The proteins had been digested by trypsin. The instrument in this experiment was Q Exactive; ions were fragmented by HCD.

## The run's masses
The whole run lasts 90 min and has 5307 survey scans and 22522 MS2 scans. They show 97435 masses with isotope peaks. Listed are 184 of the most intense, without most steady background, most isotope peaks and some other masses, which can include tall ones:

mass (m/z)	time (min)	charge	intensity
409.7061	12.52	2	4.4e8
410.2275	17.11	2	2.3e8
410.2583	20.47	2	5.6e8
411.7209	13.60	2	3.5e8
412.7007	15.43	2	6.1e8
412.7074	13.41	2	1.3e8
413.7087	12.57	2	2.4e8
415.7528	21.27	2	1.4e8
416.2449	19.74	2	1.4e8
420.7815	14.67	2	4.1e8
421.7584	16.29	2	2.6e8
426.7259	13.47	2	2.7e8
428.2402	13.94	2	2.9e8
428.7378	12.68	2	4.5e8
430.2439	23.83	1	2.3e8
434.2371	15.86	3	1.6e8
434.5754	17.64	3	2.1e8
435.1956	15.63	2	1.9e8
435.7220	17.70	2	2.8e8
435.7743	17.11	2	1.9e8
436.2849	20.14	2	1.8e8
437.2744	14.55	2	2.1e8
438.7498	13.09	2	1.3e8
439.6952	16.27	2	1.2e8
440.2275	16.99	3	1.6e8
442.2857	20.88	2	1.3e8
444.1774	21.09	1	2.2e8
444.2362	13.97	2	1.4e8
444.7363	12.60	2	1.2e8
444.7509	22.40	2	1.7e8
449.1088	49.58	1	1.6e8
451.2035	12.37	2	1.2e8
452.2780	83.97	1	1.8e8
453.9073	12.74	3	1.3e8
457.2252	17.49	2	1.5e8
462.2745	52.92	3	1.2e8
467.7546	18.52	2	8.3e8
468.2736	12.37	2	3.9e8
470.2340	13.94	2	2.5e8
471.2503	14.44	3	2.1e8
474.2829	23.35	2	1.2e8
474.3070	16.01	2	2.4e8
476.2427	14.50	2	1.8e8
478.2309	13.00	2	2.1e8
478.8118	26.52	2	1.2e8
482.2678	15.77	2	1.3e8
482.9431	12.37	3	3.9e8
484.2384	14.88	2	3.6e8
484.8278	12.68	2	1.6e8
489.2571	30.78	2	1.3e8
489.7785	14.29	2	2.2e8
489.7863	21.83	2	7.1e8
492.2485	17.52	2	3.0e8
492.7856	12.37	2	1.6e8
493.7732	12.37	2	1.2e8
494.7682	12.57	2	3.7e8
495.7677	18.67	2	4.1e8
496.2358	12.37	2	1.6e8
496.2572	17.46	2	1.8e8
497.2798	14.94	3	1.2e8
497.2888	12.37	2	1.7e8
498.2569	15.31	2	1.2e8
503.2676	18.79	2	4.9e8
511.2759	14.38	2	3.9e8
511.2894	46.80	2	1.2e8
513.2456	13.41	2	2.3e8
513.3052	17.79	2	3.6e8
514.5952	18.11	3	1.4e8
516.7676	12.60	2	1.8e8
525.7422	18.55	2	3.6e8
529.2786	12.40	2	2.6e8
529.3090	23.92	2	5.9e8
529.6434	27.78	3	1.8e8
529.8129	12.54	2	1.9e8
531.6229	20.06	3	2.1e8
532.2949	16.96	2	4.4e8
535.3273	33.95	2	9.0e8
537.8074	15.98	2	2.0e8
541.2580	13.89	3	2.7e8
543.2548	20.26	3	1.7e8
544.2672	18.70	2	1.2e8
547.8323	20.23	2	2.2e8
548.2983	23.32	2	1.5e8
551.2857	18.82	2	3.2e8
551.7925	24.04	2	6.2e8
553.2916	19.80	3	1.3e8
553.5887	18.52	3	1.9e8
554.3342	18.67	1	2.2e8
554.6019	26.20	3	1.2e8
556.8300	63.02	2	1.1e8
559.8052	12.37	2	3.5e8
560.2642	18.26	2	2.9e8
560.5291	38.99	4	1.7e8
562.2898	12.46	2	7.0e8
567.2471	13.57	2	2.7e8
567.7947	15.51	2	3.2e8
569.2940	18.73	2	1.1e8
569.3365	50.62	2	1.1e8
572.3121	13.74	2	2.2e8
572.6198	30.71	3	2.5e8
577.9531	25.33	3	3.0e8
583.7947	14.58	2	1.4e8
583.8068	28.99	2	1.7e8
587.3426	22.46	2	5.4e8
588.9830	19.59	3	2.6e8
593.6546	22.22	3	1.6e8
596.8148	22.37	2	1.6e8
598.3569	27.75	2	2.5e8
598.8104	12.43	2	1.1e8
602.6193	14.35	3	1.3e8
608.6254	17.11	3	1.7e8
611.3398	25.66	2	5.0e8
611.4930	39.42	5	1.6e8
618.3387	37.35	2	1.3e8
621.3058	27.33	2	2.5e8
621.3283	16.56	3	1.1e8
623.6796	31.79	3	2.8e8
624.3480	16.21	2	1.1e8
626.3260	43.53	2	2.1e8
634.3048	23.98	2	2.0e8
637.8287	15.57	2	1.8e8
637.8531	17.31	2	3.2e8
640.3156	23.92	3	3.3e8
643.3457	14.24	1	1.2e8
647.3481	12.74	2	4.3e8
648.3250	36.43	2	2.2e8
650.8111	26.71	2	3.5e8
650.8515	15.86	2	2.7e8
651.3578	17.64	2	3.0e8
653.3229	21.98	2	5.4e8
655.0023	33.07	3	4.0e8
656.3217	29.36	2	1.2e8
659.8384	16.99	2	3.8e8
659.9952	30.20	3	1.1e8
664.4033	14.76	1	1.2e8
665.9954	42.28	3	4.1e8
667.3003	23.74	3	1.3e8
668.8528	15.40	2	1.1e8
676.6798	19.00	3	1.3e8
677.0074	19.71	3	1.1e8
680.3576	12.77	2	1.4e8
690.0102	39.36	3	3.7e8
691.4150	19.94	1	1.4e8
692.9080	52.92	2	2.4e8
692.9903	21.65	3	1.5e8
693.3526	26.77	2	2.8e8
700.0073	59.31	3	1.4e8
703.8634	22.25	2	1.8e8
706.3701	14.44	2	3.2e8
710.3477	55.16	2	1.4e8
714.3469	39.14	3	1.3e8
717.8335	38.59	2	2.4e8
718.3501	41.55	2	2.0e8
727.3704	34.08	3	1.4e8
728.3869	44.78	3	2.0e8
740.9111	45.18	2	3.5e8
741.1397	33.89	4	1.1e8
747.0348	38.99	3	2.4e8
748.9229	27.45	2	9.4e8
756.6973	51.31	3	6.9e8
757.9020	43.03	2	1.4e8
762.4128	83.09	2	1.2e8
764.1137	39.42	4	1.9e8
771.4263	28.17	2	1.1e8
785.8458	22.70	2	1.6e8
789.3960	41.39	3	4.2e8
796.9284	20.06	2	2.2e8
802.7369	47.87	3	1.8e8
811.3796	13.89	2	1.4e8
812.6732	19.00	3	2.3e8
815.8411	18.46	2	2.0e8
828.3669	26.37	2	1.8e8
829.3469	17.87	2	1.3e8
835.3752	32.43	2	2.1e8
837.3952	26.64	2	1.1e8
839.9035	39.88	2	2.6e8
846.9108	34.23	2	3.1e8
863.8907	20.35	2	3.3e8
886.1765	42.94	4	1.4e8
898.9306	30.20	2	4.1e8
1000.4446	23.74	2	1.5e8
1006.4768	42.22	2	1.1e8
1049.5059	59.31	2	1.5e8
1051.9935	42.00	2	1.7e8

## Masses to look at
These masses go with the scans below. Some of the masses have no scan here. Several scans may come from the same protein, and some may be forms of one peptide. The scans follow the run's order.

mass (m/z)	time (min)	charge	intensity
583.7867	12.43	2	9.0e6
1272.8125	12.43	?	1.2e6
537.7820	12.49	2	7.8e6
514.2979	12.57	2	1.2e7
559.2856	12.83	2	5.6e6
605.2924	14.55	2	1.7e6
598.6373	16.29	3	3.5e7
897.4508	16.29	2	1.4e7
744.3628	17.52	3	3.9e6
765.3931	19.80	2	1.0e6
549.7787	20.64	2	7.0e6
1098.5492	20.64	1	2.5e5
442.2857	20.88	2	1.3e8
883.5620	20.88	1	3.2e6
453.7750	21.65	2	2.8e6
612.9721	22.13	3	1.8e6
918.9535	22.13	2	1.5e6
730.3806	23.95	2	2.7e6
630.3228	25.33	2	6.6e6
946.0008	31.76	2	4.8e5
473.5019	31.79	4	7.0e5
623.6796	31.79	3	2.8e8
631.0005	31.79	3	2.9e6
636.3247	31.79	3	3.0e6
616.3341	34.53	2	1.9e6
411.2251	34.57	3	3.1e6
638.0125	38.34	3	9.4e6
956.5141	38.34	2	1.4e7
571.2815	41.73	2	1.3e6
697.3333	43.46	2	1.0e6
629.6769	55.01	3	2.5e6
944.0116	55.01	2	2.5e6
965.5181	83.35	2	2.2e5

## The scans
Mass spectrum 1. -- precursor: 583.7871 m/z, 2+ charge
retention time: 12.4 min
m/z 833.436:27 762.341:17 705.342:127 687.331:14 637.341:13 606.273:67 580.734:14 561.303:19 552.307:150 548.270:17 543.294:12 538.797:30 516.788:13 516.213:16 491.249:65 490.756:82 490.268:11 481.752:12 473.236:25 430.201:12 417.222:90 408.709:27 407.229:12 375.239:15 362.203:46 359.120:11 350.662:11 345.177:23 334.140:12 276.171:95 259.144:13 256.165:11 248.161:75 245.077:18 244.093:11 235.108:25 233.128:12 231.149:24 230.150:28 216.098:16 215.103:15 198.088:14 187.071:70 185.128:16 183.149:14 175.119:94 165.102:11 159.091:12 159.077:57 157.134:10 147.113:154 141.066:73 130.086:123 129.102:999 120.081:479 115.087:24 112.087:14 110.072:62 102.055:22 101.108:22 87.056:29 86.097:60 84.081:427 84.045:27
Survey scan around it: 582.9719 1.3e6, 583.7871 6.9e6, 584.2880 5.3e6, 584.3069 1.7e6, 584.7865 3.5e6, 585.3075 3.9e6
Proposed peptides:
* ADFKVDENTK - almost certain
Fragment matches: y1-H2O = 129.102, imm. F = 120.081, imm. K-NH3 = 84.081, y1 = 147.113, y6 = 705.342, y1-NH3 = 130.086, y7^2 = 417.222, y8^2 = 490.756, y2 = 248.161, b2 = 187.071, y5 = 606.273, y4 = 491.249, a2 = 159.077, y3 = 362.203, imm. N = 87.056, y2-H2O = 230.150, imm. E-H2O = 84.045, y7-NH3^2 = 408.709, y7 = 833.436, y4-H2O = 473.236, y3-NH3 = 345.177, imm. K = 101.108, imm. E = 102.055, b5 = 561.303, y9^2 = 548.270, internal FKV = 375.239, y6-H2O = 687.331, b3 = 334.140, b5-H2O = 543.294, y8-H2O^2 = 481.752, internal DFKV = 490.268, internal DEN = 359.120

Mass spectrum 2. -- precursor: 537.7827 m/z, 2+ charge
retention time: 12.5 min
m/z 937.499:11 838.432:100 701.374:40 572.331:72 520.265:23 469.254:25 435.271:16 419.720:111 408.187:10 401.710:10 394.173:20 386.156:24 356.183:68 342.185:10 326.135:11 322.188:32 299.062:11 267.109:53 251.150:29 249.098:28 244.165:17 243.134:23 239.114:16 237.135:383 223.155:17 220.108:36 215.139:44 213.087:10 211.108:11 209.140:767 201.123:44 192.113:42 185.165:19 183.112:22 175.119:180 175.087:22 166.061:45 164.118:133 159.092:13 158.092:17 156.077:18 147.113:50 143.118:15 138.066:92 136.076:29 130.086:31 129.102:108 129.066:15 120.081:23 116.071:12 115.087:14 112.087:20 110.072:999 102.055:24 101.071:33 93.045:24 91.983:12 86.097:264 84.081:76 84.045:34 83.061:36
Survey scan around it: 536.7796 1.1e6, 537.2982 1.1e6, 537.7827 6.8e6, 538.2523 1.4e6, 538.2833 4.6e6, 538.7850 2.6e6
Proposed peptides:
* HVHEHLFR - almost certain
Fragment matches: imm. H = 110.072, a2 = 209.140, b2 = 237.135, imm. L/I = 86.097, y1 = 175.119, y6^2 = 419.720, y6 = 838.432, y4 = 572.331, b3-H2O = 356.183, internal HE = 267.109, y5 = 701.374, imm. E-H2O = 84.045, y2 = 322.188, internal HL = 251.150, internal HE-H2O = 249.098, y7^2 = 469.254, imm. E = 102.055, imm. F = 120.081, imm. R-NH3 = 112.087, y1-NH3 = 158.092, internal HL-CO = 223.155, y3 = 435.271, internal HE-CO = 239.114, y7 = 937.499, y5-H2O^2 = 342.185

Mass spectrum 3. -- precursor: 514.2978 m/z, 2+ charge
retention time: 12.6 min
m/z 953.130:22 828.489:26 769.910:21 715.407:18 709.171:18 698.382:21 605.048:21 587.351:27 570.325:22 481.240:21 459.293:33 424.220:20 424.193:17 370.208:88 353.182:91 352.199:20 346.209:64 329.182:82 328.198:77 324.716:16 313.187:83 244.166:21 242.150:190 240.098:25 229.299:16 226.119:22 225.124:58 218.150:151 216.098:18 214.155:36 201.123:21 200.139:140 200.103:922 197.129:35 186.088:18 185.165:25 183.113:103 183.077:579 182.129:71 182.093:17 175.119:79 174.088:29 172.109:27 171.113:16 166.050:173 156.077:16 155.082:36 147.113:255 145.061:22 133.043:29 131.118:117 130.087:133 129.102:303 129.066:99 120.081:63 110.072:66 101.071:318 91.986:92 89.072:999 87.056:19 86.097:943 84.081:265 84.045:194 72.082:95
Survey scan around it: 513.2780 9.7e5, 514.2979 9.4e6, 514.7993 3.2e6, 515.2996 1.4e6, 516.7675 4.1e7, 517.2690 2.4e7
Proposed peptides:
* AQLQQIQAK - almost certain
Fragment matches: imm. L/I = 86.097, b2 = 200.103, b2-NH3 = 183.077, imm. Q = 101.071, y1-H2O = 129.102, imm. K-NH3 = 84.081, y1 = 147.113, imm. Q-NH3 = 84.045, internal QL = 242.150, y2 = 218.150, y2-H2O = 200.139, y1-NH3 = 130.087, internal QLQ = 370.208, b3 = 313.187, y3-NH3 = 329.182, y3-H2O = 328.198, y3 = 346.209, internal QL-CO = 214.155, y4 = 459.293, a2 = 172.109, y5 = 587.351, y7 = 828.489, y5-NH3 = 570.325, y6-NH3 = 698.382, y2-NH3 = 201.123, b4-NH3 = 424.220, y6 = 715.407, b2-H2O = 182.093

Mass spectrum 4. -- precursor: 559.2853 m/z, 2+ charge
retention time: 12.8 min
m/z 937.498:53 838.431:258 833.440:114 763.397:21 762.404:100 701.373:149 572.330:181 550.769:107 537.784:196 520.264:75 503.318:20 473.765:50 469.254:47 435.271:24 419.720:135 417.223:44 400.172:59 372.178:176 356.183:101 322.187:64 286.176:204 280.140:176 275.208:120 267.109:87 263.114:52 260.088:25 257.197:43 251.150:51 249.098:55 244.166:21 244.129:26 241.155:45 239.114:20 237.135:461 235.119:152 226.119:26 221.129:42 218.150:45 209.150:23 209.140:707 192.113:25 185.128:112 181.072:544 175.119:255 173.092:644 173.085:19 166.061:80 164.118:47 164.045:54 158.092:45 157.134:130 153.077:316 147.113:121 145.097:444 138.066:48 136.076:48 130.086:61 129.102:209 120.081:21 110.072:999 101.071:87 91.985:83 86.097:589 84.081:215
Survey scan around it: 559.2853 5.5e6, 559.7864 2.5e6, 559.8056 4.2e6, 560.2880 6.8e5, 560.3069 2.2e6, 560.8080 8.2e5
Proposed peptides:
* (carb)-HVHEHLFR - about even
Fragment matches: imm. H = 110.072, internal VH-CO = 209.140, imm. L/I = 86.097, b1 = 181.072, internal VH = 237.135, a1 = 153.077, y6 = 838.431, y1 = 175.119, y4 = 572.330, b2 = 280.140, y5 = 701.373, y6^2 = 419.720, precursor-NH3^2 = 550.769, internal HE = 267.109, y2 = 322.187, internal HE-H2O = 249.098, y7 = 937.498, internal HL = 251.150, y7^2 = 469.254, y1-NH3 = 158.092, y3 = 435.271, imm. F = 120.081, internal HE-CO = 239.114

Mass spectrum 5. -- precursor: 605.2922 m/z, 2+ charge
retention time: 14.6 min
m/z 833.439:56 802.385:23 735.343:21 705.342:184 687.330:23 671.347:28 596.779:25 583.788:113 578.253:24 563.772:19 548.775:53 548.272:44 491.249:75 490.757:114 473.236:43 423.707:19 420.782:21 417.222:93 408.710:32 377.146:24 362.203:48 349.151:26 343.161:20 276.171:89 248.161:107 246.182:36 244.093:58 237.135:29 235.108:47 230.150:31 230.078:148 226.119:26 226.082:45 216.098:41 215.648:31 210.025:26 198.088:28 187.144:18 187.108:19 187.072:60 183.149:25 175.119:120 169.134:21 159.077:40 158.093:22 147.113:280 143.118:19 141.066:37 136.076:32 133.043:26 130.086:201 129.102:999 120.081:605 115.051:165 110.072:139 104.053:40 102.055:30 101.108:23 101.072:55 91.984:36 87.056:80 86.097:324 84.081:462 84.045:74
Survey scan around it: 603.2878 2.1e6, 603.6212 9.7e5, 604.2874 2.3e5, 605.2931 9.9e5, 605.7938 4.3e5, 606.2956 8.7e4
Compared with scan 1, this peptide measures about 43.01 Da heavier. The peaks in common include that scan's y2, y3, y4, y6, y7, y7^2, y8^2 and y9^2. Moved by the same mass: that scan's b2 to 230.078, b3 to 377.146.
Proposed peptides:
* (carb)-ADFKVDENTK - highly likely
Fragment matches: y1-H2O = 129.102, imm. F = 120.081, imm. K-NH3 = 84.081, y1 = 147.113, y1-NH3 = 130.086, y6 = 705.342, b1 = 115.051, b2 = 230.078, y8^2 = 490.757, y2 = 248.161, y7^2 = 417.222, internal FK = 276.171, a1 = 87.056, y4 = 491.249, imm. E-H2O = 84.045, internal EN = 244.093, y7 = 833.439, y9^2 M+1 = 548.775, y3 = 362.203, internal EN-H2O = 226.082, y9^2 = 548.272, y4-H2O = 473.236, internal NT = 216.098, y7-NH3^2 = 408.710, y2-H2O = 230.150, imm. E = 102.055, internal NT-H2O = 198.088, a3 = 349.151, precursor-NH3^2 = 596.779, b3 = 377.146, imm. K = 101.108, y6-H2O = 687.330

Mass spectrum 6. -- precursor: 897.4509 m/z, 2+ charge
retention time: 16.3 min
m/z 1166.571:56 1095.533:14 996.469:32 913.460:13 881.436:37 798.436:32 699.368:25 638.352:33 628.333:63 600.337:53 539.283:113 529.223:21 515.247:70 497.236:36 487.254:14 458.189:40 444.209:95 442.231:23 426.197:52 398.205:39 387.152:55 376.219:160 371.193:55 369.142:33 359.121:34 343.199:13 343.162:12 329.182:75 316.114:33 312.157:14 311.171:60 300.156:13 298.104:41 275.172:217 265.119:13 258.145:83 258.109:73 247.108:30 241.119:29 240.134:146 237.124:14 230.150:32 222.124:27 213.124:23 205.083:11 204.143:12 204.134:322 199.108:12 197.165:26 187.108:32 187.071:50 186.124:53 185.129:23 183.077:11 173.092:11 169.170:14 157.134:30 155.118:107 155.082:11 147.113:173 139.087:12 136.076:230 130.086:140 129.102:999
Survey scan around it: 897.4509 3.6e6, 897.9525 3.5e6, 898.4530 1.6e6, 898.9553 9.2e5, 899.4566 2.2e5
Proposed peptides:
* KEADAIAVDGGEVYTAGK - almost certain
Fragment matches: y1-H2O = 129.102, y2 = 204.134, imm. Y = 136.076, y3 = 275.172, y1 = 147.113, y4 = 376.219, b2-H2O = 240.134, y1-NH3 = 130.086, y5 = 539.283, b4 = 444.209, b2 = 258.145, b3 = 329.182, internal ADA = 258.109, b5 = 515.247, b6 = 628.333, b3-H2O = 311.171, y12 = 1166.571, internal EADA = 387.152, internal ADAI = 371.193, a6 = 600.337, y2-H2O = 186.124, b4-H2O = 426.197, internal AD = 187.071, internal EAD-H2O = 298.104, y9 = 881.436, b5-H2O = 497.236, internal DGGE = 359.121, y6 = 638.352, internal EAD = 316.114, b8 = 798.436, y10 = 996.469, a2 = 230.150, y2-NH3 = 187.108, internal AI-CO = 157.134, internal YT-H2O = 247.108, b2-NH3 = 241.119, b7 = 699.368, internal AI = 185.129, y11 = 1095.533, a5 = 487.254, b3-NH3 = 312.157, internal YT-CO = 237.124, internal YT = 265.119, internal DAI = 300.156, b9 = 913.460, internal AVDG = 343.162, internal TA = 173.092, internal TA-H2O = 155.082

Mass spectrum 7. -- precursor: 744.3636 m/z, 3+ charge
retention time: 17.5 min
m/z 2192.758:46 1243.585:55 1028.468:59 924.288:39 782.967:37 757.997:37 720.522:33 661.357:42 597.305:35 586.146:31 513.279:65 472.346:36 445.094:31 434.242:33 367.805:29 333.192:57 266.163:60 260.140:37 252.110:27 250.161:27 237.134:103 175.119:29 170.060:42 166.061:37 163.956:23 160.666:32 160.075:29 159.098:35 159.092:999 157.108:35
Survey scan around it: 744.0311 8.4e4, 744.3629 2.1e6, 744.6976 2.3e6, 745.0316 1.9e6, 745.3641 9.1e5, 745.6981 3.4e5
Proposed peptides:
* RLQDGEEAEVHKEFETWK - about even
Fragment matches: imm. W = 159.092, internal VH = 237.134, b4 = 513.279, internal HK = 266.163, b9 = 1028.468, y2 = 333.192, y3 = 434.242

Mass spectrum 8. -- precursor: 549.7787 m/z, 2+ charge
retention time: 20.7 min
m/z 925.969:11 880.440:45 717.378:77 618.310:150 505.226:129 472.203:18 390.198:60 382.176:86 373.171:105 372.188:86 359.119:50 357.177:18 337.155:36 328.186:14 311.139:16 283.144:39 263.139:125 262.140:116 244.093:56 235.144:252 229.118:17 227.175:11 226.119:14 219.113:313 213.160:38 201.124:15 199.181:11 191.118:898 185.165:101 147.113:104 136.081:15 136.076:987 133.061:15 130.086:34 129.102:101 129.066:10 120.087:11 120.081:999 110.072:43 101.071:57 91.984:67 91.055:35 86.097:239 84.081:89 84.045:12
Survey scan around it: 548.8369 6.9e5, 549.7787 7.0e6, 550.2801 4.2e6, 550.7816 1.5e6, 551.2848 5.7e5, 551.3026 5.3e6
Proposed peptides:
* AFYVIDQDK - almost certain
Fragment matches: imm. F = 120.081, imm. Y = 136.076, a2 = 191.118, b2 = 219.113, internal YV-CO = 235.144, imm. L/I = 86.097, y5 = 618.310, y4 = 505.226, internal YV = 263.139, y2 = 262.140, y3-NH3 = 373.171, y1 = 147.113, y1-H2O = 129.102, internal VI-CO = 185.165, imm. K-NH3 = 84.081, y3-H2O = 372.188, b3 = 382.176, y6 = 717.378, y3 = 390.198, imm. Q = 101.071, internal DQ = 244.093, internal DQD = 359.119, y7 = 880.440, internal FY-CO = 283.144, internal VI = 213.160, y1-NH3 = 130.086, internal IDQ = 357.177, internal IDQD = 472.203, internal ID = 229.118, internal FY = 311.139, internal ID-CO = 201.124, internal VID = 328.186, imm. Q-NH3 = 84.045

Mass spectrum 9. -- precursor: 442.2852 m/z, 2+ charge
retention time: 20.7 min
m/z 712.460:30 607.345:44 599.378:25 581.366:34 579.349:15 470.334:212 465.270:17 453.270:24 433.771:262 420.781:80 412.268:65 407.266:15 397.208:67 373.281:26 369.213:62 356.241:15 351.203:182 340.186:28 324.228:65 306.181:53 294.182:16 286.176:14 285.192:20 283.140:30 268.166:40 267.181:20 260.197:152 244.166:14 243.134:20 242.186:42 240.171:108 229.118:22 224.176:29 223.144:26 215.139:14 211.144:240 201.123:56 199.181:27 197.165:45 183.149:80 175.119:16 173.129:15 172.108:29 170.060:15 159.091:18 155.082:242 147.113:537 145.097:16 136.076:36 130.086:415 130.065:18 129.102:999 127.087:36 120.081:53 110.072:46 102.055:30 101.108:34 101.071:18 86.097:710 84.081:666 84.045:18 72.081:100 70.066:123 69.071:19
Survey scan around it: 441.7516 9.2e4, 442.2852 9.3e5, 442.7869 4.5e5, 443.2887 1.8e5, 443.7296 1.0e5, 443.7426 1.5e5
Proposed peptides:
* (carb)-KLEPLIK - highly likely
Fragment matches: y1-H2O = 129.102, imm. L/I = 86.097, imm. K-NH3 = 84.081, y1 = 147.113, y1-NH3 = 130.086, precursor-NH3^2 = 433.771, internal PL = 211.144, y4 = 470.334, y2 = 260.197, imm. P = 70.066, internal PL-CO = 183.149, b3-NH3 = 397.208, internal PLI = 324.228, b5-NH3 = 607.345, y2-H2O = 242.186, b2-NH3 = 268.166, y5-H2O = 581.366, imm. K = 101.108, imm. E = 102.055, y6 = 712.460, b1 = 172.108, internal LEP = 340.186, y3 = 373.281, y5 = 599.378, internal LEPL = 453.270, b2 = 285.192, internal LE = 243.134, b2-H2O = 267.181, imm. E-H2O = 84.045, internal LE-CO = 215.139

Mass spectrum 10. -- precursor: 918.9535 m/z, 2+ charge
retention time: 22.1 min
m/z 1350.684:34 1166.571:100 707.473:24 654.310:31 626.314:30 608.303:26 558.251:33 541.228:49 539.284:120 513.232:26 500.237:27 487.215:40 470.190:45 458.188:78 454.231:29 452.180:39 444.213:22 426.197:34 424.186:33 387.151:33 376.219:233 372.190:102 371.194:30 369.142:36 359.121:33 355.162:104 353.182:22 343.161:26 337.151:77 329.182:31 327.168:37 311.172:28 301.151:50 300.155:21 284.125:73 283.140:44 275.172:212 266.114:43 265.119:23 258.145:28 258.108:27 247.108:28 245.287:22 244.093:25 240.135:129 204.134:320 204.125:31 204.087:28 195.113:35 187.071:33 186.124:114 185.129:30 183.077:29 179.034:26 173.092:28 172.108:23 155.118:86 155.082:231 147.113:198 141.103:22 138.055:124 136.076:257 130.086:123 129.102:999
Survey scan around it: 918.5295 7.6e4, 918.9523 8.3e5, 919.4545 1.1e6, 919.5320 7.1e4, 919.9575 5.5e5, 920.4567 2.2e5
Relative to scan 6, this peptide measures about 43.01 Da heavier. The peaks in common include that scan's y1, y2, y3, y4, y5 and y12. Shifted by that mass: scan 6's b2 to 301.151, b3 to 372.190, b4 to 487.215, b5 to 558.251.
Proposed peptides:
* (carb)-KEADAIAVDGGEVYTAGK - highly likely
Fragment matches: y1-H2O = 129.102, y2 = 204.134, imm. Y = 136.076, y4 = 376.219, internal TA-H2O = 155.082, y3 = 275.172, y1 = 147.113, y1-NH3 = 130.086, y5 = 539.284, y2-H2O = 186.124, b3-NH3 = 355.162, b3 = 372.190, y12 = 1166.571, b2-NH3 = 284.125, b2 = 301.151, b5-NH3 = 541.228, b4-NH3 = 470.190, b2-H2O = 283.140, b4 = 487.215, y14 = 1350.684, internal EADA = 387.151, internal DGGE = 359.121, internal AD = 187.071, b5 = 558.251, b6-NH3 = 654.310, internal ADAI = 371.194, internal AI = 185.129, internal TA = 173.092, y3-NH3 = 258.145, internal YT-H2O = 247.108, internal ADA = 258.108, internal AVDG = 343.161, internal GGE = 244.093, internal YT = 265.119, b1 = 172.108, internal DAI = 300.155

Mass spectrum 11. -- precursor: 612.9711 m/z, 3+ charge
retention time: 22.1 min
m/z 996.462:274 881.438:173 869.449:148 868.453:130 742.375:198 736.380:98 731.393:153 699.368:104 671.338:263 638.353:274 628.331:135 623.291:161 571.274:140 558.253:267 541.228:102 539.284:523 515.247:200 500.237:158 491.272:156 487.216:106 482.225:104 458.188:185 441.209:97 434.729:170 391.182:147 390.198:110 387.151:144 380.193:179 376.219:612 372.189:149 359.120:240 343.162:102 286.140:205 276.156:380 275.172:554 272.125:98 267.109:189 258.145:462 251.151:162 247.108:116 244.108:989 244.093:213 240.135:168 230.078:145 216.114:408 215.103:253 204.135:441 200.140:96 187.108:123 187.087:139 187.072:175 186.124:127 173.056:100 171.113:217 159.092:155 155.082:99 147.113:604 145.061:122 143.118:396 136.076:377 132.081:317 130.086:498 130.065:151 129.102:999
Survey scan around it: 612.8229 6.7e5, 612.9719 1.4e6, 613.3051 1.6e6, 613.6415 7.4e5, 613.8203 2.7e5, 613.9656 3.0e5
Same neutral mass as scan 10, in a different charge state and at about the same time. The peaks in common include scan 10's b3, b4, b5, y1, y2, y3, y4 and y5.
Proposed peptides:
* (carb)-KEADAIAVDGGEVYTAGK - more likely than not
Fragment matches: y1-H2O = 129.102, b4^2 = 244.108, y4 = 376.219, y1 = 147.113, y3 = 275.172, y5 = 539.284, y1-NH3 = 130.086, y3-NH3 = 258.145, y2 = 204.135, internal AV-CO = 143.118, imm. Y = 136.076, y6 = 638.353, y10 = 996.462, b5 = 558.253, b6 = 671.338, internal VD = 215.103, internal DGGE = 359.120, internal AV = 171.113, internal GGE = 244.093, internal AVD = 286.140, b7 = 742.375, internal AD = 187.072, y9 = 881.438, b3 = 372.189, internal DGG = 230.078, internal EADA = 387.151, y2-H2O = 186.124, y2-NH3 = 187.108, internal DG-CO = 145.061, b4 = 487.216, internal AVDG = 343.162, b5-NH3 = 541.228, internal DG = 173.056, internal VDG = 272.125

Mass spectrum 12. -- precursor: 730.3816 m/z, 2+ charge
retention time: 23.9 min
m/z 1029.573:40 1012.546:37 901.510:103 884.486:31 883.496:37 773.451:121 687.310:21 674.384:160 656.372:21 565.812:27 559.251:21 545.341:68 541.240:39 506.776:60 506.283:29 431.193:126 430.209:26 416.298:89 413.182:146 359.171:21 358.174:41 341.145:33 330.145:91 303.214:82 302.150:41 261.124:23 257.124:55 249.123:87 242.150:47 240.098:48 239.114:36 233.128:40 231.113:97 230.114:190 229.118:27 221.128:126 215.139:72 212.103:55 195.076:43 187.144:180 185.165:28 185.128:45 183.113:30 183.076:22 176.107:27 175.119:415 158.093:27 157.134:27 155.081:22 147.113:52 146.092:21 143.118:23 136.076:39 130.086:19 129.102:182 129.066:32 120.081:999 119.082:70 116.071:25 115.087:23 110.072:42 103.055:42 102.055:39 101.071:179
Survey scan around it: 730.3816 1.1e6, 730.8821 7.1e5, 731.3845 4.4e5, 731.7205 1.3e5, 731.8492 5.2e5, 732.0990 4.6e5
Proposed peptides:
* (pyro)-QAFTQQVEELKR - almost certain
Fragment matches: imm. F = 120.081, y1 = 175.119, internal TQ = 230.114, imm. Q = 101.071, y5 = 674.384, b4-H2O = 413.182, internal FT-CO = 221.128, b4 = 431.193, y6 = 773.451, y7 = 901.510, internal FT-H2O = 231.113, b3 = 330.145, y3 = 416.298, internal FT = 249.123, y2 = 303.214, y4 = 545.341, y8-NH3^2 = 506.776, internal QQ = 257.124, internal TQ-H2O = 212.103, a3 = 302.150, internal TQQ = 358.174, y8 = 1029.573, imm. E = 102.055, b5-H2O = 541.240, y7-H2O = 883.496, y8-NH3 = 1012.546, y7-NH3 = 884.486, y8-H2O^2 = 506.283, y9^2 = 565.812, y1-NH3 = 158.093, internal VE = 229.118, b2 = 183.076, a2 = 155.081, b6 = 687.310, b5 = 559.251, y5-H2O = 656.372

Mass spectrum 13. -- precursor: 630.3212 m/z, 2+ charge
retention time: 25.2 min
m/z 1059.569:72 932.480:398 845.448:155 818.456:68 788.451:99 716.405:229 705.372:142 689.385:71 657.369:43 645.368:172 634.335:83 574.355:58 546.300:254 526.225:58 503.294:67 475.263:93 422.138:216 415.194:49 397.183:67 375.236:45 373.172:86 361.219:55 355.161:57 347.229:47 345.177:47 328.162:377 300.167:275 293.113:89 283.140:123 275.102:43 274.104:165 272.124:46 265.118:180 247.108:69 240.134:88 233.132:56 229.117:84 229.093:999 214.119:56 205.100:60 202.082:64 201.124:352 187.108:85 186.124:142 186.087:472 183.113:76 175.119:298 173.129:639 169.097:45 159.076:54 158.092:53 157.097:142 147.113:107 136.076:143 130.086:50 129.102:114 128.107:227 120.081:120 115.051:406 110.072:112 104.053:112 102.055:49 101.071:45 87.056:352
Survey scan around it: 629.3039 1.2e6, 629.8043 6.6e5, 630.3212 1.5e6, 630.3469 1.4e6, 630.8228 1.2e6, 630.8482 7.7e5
Proposed peptides:
* (carb)-ANVSEAVANSVR - highly likely
Fragment matches: b2 = 229.093, internal AN = 186.087, b1 = 115.051, y9 = 932.480, b3 = 328.162, a1 = 87.056, y1 = 175.119, a3 = 300.167, y5 = 546.300, y7 = 716.405, y6 = 645.368, y8 = 845.448, internal NV-CO = 186.124, y4 = 475.263, internal VS = 187.108, b4-H2O = 397.183, internal NS = 202.082, b5-H2O = 526.225, internal NV = 214.119, y3 = 361.219, y1-NH3 = 158.092, b4 = 415.194, imm. E = 102.055, internal VS-H2O = 169.097

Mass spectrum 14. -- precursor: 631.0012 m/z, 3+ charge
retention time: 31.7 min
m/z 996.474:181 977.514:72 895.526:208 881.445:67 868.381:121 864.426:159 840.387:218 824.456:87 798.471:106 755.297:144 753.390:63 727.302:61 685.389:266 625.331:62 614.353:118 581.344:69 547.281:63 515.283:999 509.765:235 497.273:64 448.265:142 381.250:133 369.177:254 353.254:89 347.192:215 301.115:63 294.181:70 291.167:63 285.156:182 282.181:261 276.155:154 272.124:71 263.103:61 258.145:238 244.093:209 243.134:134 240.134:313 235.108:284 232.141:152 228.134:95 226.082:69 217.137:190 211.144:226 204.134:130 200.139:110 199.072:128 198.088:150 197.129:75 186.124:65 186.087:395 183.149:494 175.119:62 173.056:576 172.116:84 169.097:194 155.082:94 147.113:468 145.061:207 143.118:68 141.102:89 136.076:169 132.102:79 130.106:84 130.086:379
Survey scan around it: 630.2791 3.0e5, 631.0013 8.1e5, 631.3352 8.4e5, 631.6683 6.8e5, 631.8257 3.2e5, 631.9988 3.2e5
Proposed peptides:
* DGAGDVAFIKPLAVPAAEK + a sodium ion in place of a proton (+21.982 Da) (site open) - highly likely
Fragment matches: y5 = 515.283, b2 = 173.056, internal PL-CO = 183.149, y1 = 147.113, internal GAG = 186.087, y1-NH3 = 130.086, internal PAA = 240.134, y7 = 685.389, internal PLA = 282.181, internal PAAE = 369.177, y5^2 = 258.145, internal PL = 211.144, a9 = 840.387, y3 = 347.192, b3 = 244.093, y9 = 895.526, a2 = 145.061, internal PA = 169.097, b10 = 996.474, b18-NH3^2 = 864.426, y2 = 276.155, b8 = 755.297, y9^2 = 448.265, internal PLAV = 381.250, b9 = 868.381, y6 = 614.353, y8 = 798.471, internal PA-CO = 141.102, y16^2 = 824.456, internal VP = 197.129, internal AAE = 272.124, b3-H2O = 226.082, y5-H2O = 497.273, b4 = 301.115, precursor-NH3^3 = 625.331, a8 = 727.302

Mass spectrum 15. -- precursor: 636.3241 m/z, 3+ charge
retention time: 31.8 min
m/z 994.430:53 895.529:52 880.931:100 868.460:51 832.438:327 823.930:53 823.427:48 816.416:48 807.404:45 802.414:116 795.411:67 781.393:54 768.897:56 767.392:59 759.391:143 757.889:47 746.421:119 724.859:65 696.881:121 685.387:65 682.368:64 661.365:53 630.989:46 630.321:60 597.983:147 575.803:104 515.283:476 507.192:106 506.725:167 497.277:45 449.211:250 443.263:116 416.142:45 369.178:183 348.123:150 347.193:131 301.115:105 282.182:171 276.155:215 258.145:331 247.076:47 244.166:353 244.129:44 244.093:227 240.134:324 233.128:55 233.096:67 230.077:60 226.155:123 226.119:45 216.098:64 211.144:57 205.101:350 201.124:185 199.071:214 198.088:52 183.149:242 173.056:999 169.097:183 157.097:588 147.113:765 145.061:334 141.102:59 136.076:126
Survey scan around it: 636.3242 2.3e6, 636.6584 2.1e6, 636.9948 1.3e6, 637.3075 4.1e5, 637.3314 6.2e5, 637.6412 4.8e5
Proposed peptides: unknown

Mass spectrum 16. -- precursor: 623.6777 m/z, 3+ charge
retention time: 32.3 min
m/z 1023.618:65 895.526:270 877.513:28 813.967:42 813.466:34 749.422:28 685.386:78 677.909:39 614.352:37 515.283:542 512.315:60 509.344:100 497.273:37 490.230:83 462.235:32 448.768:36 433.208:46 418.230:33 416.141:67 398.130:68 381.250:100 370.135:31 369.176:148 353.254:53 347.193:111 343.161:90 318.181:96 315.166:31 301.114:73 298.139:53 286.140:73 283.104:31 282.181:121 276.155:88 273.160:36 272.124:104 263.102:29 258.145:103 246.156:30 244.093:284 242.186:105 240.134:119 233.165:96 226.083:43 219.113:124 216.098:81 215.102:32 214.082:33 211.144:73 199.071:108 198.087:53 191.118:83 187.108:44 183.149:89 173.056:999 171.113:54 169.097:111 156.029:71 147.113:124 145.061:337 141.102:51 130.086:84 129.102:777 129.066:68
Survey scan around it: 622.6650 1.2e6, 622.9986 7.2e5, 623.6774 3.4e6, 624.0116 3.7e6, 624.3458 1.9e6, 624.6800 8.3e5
Against scan 14, the neutral mass is about 21.97 Da lighter. Recurring here: that scan's y1, y2, y3, y5, y5^2, y6, y7 and y9. Moved by the same mass, divided by the ion's charge: scan 14's y16^2 to 813.466.
Proposed peptides:
* DGAGDVAFIKPLAVPAAEK - almost certain
Fragment matches: b2 = 173.056, y1-H2O = 129.102, y5 = 515.283, a2 = 145.061, b3 = 244.093, y9 = 895.526, internal PAAE = 369.176, y1 = 147.113, internal AF = 219.113, internal PLA = 282.181, internal PAA = 240.134, y3 = 347.193, internal PA = 169.097, internal IK = 242.186, internal GDV = 272.124, y5^2 = 258.145, internal PLAV = 381.250, internal VAF = 318.181, internal AGDV = 343.161, internal PL-CO = 183.149, y2 = 276.155, y1-NH3 = 130.086, internal AF-CO = 191.118, a3 = 216.098, y7 = 685.386, internal PL = 211.144, internal DVA = 286.140, b4 = 301.114, b5-H2O = 398.130, internal GA = 129.066, b5 = 416.141, y10 = 1023.618, y10^2 = 512.315, internal VA = 171.113, internal PA-CO = 141.102, internal DVAF = 433.208, internal DV-CO = 187.108, b3-H2O = 226.083, y16^2 M+1 = 813.967, y13^2 = 677.909, y5-H2O = 497.273, y6 = 614.352, y16^2 = 813.466, y4 = 418.230, internal DV = 215.102, b4-H2O = 283.104

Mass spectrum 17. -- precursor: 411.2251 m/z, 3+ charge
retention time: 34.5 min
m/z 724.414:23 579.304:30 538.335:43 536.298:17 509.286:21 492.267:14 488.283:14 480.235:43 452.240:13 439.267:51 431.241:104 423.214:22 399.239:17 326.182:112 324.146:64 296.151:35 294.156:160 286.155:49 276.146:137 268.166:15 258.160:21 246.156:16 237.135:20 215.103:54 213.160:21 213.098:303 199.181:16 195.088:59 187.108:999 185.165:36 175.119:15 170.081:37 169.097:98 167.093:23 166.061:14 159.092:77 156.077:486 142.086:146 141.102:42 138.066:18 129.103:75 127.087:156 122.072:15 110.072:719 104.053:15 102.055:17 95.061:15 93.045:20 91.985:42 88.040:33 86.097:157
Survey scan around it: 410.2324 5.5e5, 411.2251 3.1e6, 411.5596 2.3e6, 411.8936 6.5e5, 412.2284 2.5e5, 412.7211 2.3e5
Proposed peptides:
* DVGVHWVILGH - almost certain
Fragment matches: a2 = 187.108, imm. H = 110.072, y1 = 156.077, y2 = 213.098, internal GVH = 294.156, imm. L/I = 86.097, y3 = 326.182, y7^2 = 431.241, imm. W = 159.092, internal HW = 324.146, y2-H2O = 195.088, b2 = 215.103, y4 = 439.267, internal WV = 286.155, y5 = 538.335, internal GVHW = 480.235, internal VI-CO = 185.165, internal HW-CO = 296.151, a1 = 88.040, y6 = 724.414, internal VHW = 423.214, internal WV-CO = 258.160, internal VI = 213.160, y9^2 = 509.286, internal VH = 237.135, y1-H2O = 138.066, internal WVI = 399.239, internal HWVI = 536.298

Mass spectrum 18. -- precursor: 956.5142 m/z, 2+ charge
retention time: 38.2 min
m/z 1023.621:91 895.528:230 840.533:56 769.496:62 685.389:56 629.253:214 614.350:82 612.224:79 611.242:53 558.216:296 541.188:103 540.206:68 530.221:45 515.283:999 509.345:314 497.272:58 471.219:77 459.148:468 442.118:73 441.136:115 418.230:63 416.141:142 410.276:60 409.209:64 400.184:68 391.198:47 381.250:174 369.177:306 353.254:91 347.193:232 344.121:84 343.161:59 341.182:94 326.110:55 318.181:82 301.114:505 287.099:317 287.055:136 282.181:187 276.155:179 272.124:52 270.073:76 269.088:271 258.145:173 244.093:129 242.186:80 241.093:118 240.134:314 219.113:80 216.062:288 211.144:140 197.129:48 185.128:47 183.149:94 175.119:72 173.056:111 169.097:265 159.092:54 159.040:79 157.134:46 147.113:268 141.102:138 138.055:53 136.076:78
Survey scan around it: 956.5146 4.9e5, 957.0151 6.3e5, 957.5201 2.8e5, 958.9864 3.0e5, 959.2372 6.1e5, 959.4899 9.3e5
Against scan 16, this peptide measures about 43.00 Da heavier. Recurring here: that scan's y2, y3, y4, y5, y6, y7, y9 and y10. Shifted by that mass: scan 16's b2 to 216.062, b3 to 287.099, b4 to 344.121, b5 to 459.148.
Proposed peptides:
* (carb)-DGAGDVAFIKPLAVPAAEK - highly likely
Fragment matches: y5 = 515.283, internal GAGD = 301.114, b5 = 459.148, b3 = 287.099, internal PAA = 240.134, internal PAAE = 369.177, b6 = 558.216, b2 = 216.062, b3-H2O = 269.088, y1 = 147.113, internal PA = 169.097, y3 = 347.193, y9 = 895.528, b7 = 629.253, internal PLA = 282.181, y2 = 276.155, internal PLAV = 381.250, y2-H2O = 258.145, internal PL = 211.144, internal PA-CO = 141.102, internal AGD = 244.093, b5-H2O = 441.136, internal GD = 173.056, internal PL-CO = 183.149, y10 = 1023.621, b4 = 344.121, y6 = 614.350, internal VAF = 318.181, internal AF = 219.113, internal IK = 242.186, b1 = 159.040, b6-H2O = 540.206, y4 = 418.230, internal KPLA = 410.276, internal AGDV = 343.161, y5-H2O = 497.272, y7 = 685.389, b4-H2O = 326.110, b7-H2O = 611.242, internal GDV = 272.124, internal VP = 197.129, internal LA = 185.128, internal LA-CO = 157.134, a6 = 530.221

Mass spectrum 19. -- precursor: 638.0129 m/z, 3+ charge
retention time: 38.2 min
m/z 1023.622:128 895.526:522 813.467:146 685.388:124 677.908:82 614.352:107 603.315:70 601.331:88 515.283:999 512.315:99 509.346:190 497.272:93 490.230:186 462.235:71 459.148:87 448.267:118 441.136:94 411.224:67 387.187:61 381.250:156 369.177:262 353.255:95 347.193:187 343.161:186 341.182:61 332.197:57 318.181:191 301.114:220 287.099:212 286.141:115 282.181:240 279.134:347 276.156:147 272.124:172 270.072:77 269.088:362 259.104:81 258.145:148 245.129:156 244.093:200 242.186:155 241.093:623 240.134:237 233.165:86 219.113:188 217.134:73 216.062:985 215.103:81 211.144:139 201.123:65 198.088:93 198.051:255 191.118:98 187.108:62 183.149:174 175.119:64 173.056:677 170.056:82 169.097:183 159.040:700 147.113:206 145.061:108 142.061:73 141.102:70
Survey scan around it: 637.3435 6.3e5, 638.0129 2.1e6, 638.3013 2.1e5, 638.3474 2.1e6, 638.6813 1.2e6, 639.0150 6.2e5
The same neutral mass as scan 18, in a different charge state and at about the same time. The peaks in common include that scan's y1, y2, y3, y5, y6, y7, y9 and y10.
Proposed peptides:
* (carb)-DGAGDVAFIKPLAVPAAEK - highly likely
Fragment matches: y5 = 515.283, b2 = 216.062, b1 = 159.040, internal GD = 173.056, y9 = 895.526, b3-H2O = 269.088, internal PAAE = 369.177, b2-H2O = 198.051, internal PLA = 282.181, internal PAA = 240.134, internal GAGD = 301.114, b3 = 287.099, y1 = 147.113, internal AGD = 244.093, internal VAF = 318.181, internal AF = 219.113, y3 = 347.193, internal AGDV = 343.161, internal PA = 169.097, internal PL-CO = 183.149, internal GDV = 272.124, internal PLAV = 381.250, internal IK = 242.186, y5^2 = 258.145, y2 = 276.156, y16^2 = 813.467, internal PL = 211.144, y10 = 1023.622, y7 = 685.388, y9^2 = 448.267, internal DVA = 286.141, internal GD-CO = 145.061, y6 = 614.352, y10^2 = 512.315, internal AF-CO = 191.118, b5-H2O = 441.136, y5-H2O = 497.272, b5 = 459.148, y13^2 = 677.908, internal DV = 215.103, a3 = 259.104, internal PA-CO = 141.102, internal DV-CO = 187.108, internal AFI = 332.197

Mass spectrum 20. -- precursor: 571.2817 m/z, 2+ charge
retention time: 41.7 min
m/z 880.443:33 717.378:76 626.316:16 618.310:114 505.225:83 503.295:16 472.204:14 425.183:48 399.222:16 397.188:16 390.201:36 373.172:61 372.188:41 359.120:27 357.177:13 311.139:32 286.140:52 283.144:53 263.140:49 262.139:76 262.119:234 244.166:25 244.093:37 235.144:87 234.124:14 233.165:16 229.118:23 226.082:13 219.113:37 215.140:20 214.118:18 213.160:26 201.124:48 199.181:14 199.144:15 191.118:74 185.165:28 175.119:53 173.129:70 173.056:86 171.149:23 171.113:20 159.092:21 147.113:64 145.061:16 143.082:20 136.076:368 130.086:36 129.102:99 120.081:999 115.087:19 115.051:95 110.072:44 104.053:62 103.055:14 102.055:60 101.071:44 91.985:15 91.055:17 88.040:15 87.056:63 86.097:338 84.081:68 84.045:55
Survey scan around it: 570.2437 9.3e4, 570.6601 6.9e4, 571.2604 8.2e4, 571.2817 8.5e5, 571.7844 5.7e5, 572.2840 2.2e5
Against scan 8, the neutral mass is about 43.01 Da heavier. Recurring here: that scan's y1, y2, y3, y4, y5, y6 and y7. Moved by the same mass: that scan's b2 to 262.119, b3 to 425.183.
Proposed peptides:
* (carb)-AFYVIDQDK - highly likely
Fragment matches: imm. F = 120.081, imm. Y = 136.076, imm. L/I = 86.097, b2 = 262.119, y5 = 618.310, y1-H2O = 129.102, b1 = 115.051, internal YV-CO = 235.144, y4 = 505.225, y2 = 262.139, y6 = 717.378, imm. K-NH3 = 84.081, y1 = 147.113, a1 = 87.056, y3-NH3 = 373.172, imm. Q-NH3 = 84.045, internal FY-CO = 283.144, internal YV = 263.140, b3 = 425.183, internal ID-CO = 201.124, imm. Q = 101.071, y3-H2O = 372.188, internal DQ = 244.093, y3 = 390.201, y1-NH3 = 130.086, y7 = 880.443, internal FY = 311.139, internal VI-CO = 185.165, internal DQD = 359.120, internal VI = 213.160, internal ID = 229.118, a3 = 397.188, imm. D = 88.040, a2 = 234.124, internal IDQD = 472.204, internal IDQ = 357.177

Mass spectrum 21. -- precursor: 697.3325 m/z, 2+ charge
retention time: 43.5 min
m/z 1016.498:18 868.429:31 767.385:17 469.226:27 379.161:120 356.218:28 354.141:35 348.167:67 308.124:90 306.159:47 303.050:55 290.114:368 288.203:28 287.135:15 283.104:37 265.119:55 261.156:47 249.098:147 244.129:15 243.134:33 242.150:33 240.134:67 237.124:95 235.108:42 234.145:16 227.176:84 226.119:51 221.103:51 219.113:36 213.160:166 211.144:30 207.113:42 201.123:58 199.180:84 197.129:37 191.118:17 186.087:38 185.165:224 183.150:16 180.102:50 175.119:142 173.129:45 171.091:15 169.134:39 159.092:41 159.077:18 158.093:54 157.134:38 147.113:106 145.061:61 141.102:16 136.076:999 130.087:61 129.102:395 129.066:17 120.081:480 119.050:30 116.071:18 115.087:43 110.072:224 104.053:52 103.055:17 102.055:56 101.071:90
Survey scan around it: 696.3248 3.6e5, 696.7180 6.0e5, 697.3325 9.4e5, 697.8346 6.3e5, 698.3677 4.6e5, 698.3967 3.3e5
Proposed peptides:
* (carb)-TYAFTGQIYMR - highly likely
Fragment matches: imm. Y = 136.076, imm. F = 120.081, b2-H2O = 290.114, y1 = 175.119, b3 = 379.161, imm. Q = 101.071, b2 = 308.124, b1 = 145.061, y1-NH3 = 158.093, imm. M = 104.053, y2 = 306.159, internal YA-CO = 207.113, internal YA = 235.108, internal GQ = 186.087, internal AF = 219.113, internal QI = 242.150, y7 = 868.429, y3 = 469.226, internal TG = 159.077, internal AF-CO = 191.118, y6 = 767.385, internal TGQ = 287.135

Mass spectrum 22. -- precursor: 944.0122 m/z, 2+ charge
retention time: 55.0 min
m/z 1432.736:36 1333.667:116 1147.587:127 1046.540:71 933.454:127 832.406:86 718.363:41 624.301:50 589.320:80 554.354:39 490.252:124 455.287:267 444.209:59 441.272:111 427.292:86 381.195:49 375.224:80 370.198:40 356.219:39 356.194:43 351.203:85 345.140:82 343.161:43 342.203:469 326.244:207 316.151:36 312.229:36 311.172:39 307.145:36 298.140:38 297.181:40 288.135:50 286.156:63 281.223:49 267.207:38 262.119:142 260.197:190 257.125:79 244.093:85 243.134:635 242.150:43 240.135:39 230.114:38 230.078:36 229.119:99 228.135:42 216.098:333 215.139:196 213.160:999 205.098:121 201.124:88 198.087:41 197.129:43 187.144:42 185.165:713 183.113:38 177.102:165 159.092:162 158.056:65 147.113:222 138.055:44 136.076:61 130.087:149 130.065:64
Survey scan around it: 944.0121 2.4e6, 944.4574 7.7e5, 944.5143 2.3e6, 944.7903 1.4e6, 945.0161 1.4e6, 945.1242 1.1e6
Proposed peptides:
* LVLEVWTLTNEVDDLK - almost certain
Fragment matches: b2 = 213.160, a2 = 185.165, internal LE = 243.134, internal VLE = 342.203, internal TN = 216.098, b4 = 455.287, y1 = 147.113, b3 = 326.244, internal TL = 215.139, y2 = 260.197, imm. W = 159.092, y1-NH3 = 130.087, y10 = 1147.587, y8 = 933.454, y4 = 490.252, y11 = 1333.667, internal VLEV = 441.272, internal EV = 229.119, internal EV-CO = 201.124, y7 = 832.406, a4 = 427.292, internal NE = 244.093, internal TNE = 345.140, y3 = 375.224, y5 = 589.320, y9 = 1046.540, internal VW = 286.156, internal TNEV = 444.209, internal WT = 288.135, internal TL-H2O = 197.129, internal NEV = 343.161, internal TL-CO = 187.144, internal TN-H2O = 198.087, y6 = 718.363, b5 = 554.354, y12 = 1432.736

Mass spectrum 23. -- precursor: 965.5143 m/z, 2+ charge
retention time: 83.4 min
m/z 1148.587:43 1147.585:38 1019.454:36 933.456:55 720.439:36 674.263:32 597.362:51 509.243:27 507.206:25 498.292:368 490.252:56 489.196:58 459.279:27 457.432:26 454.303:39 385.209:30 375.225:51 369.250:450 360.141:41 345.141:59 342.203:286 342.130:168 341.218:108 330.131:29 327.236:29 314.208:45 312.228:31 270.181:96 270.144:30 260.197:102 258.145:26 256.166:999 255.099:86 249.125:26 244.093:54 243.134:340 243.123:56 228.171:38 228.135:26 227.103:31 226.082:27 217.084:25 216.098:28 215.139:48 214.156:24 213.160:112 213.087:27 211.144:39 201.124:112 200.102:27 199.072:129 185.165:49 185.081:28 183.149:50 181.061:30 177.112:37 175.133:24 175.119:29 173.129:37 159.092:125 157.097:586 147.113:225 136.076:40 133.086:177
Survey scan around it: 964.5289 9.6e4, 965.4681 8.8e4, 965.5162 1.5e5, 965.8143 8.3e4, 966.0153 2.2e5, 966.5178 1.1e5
Relative to scan 22, this peptide measures about 43.00 Da heavier. Recurring here: that scan's y1, y2, y3, y4, y8 and y10. Moved by the same mass: scan 22's b2 to 256.166, b3 to 369.250, b4 to 498.292, b5 to 597.362.
Proposed peptides:
* (carb)-LVLEVWTLTNEVDDLK - highly likely
Fragment matches: b2 = 256.166, b1 = 157.097, b3 = 369.250, b4 = 498.292, internal LE = 243.134, internal VLE = 342.203, y1 = 147.113, imm. W = 159.092, internal VL = 213.160, y2 = 260.197, internal TNE = 345.141, y4 = 490.252, y8 = 933.456, internal NE = 244.093, y3 = 375.225, b5 = 597.362, internal VL-CO = 185.165, internal TL = 215.139, y10 M+1 = 1148.587, y10 = 1147.585, a2 = 228.171, internal VDD = 330.131, internal TN = 216.098, internal NE-H2O = 226.082

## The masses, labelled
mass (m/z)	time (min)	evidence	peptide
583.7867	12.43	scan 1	ADFKVDENTK
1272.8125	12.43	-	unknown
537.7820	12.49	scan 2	HVHEHLFR
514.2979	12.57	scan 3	AQLQQIQAK
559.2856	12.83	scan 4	(carb)-HVHEHLFR (only a guess)
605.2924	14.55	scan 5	(carb)-ADFKVDENTK
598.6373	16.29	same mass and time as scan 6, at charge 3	KEADAIAVDGGEVYTAGK
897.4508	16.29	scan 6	KEADAIAVDGGEVYTAGK
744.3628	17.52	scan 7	RLQDGEEAEVHKEFETWK (uncertain)
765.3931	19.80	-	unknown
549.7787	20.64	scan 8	AFYVIDQDK
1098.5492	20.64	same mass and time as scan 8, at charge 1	AFYVIDQDK
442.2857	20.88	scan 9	(carb)-KLEPLIK
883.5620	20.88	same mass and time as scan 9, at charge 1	(carb)-KLEPLIK
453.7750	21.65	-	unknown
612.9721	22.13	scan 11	(carb)-KEADAIAVDGGEVYTAGK (uncertain)
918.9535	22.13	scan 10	(carb)-KEADAIAVDGGEVYTAGK
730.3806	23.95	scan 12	(pyro)-QAFTQQVEELKR
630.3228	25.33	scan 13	(carb)-ANVSEAVANSVR
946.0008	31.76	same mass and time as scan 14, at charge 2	DGAGDVAFIKPLAVPAAEK with a sodium ion in place of a proton (+21.982 Da); the site is not settled
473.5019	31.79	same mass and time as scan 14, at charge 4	DGAGDVAFIKPLAVPAAEK with a sodium ion in place of a proton (+21.982 Da); the site is not settled
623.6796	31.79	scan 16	DGAGDVAFIKPLAVPAAEK
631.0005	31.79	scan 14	DGAGDVAFIKPLAVPAAEK with a sodium ion in place of a proton (+21.982 Da) (unlocalised)
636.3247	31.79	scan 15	unknown
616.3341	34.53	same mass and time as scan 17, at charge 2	DVGVHWVILGH
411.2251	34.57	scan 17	DVGVHWVILGH
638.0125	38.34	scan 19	(carb)-DGAGDVAFIKPLAVPAAEK
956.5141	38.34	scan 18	(carb)-DGAGDVAFIKPLAVPAAEK
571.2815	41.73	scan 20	(carb)-AFYVIDQDK
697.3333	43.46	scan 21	(carb)-TYAFTGQIYMR
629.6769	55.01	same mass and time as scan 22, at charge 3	LVLEVWTLTNEVDDLK
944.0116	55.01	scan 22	LVLEVWTLTNEVDDLK
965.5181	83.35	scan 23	(carb)-LVLEVWTLTNEVDDLK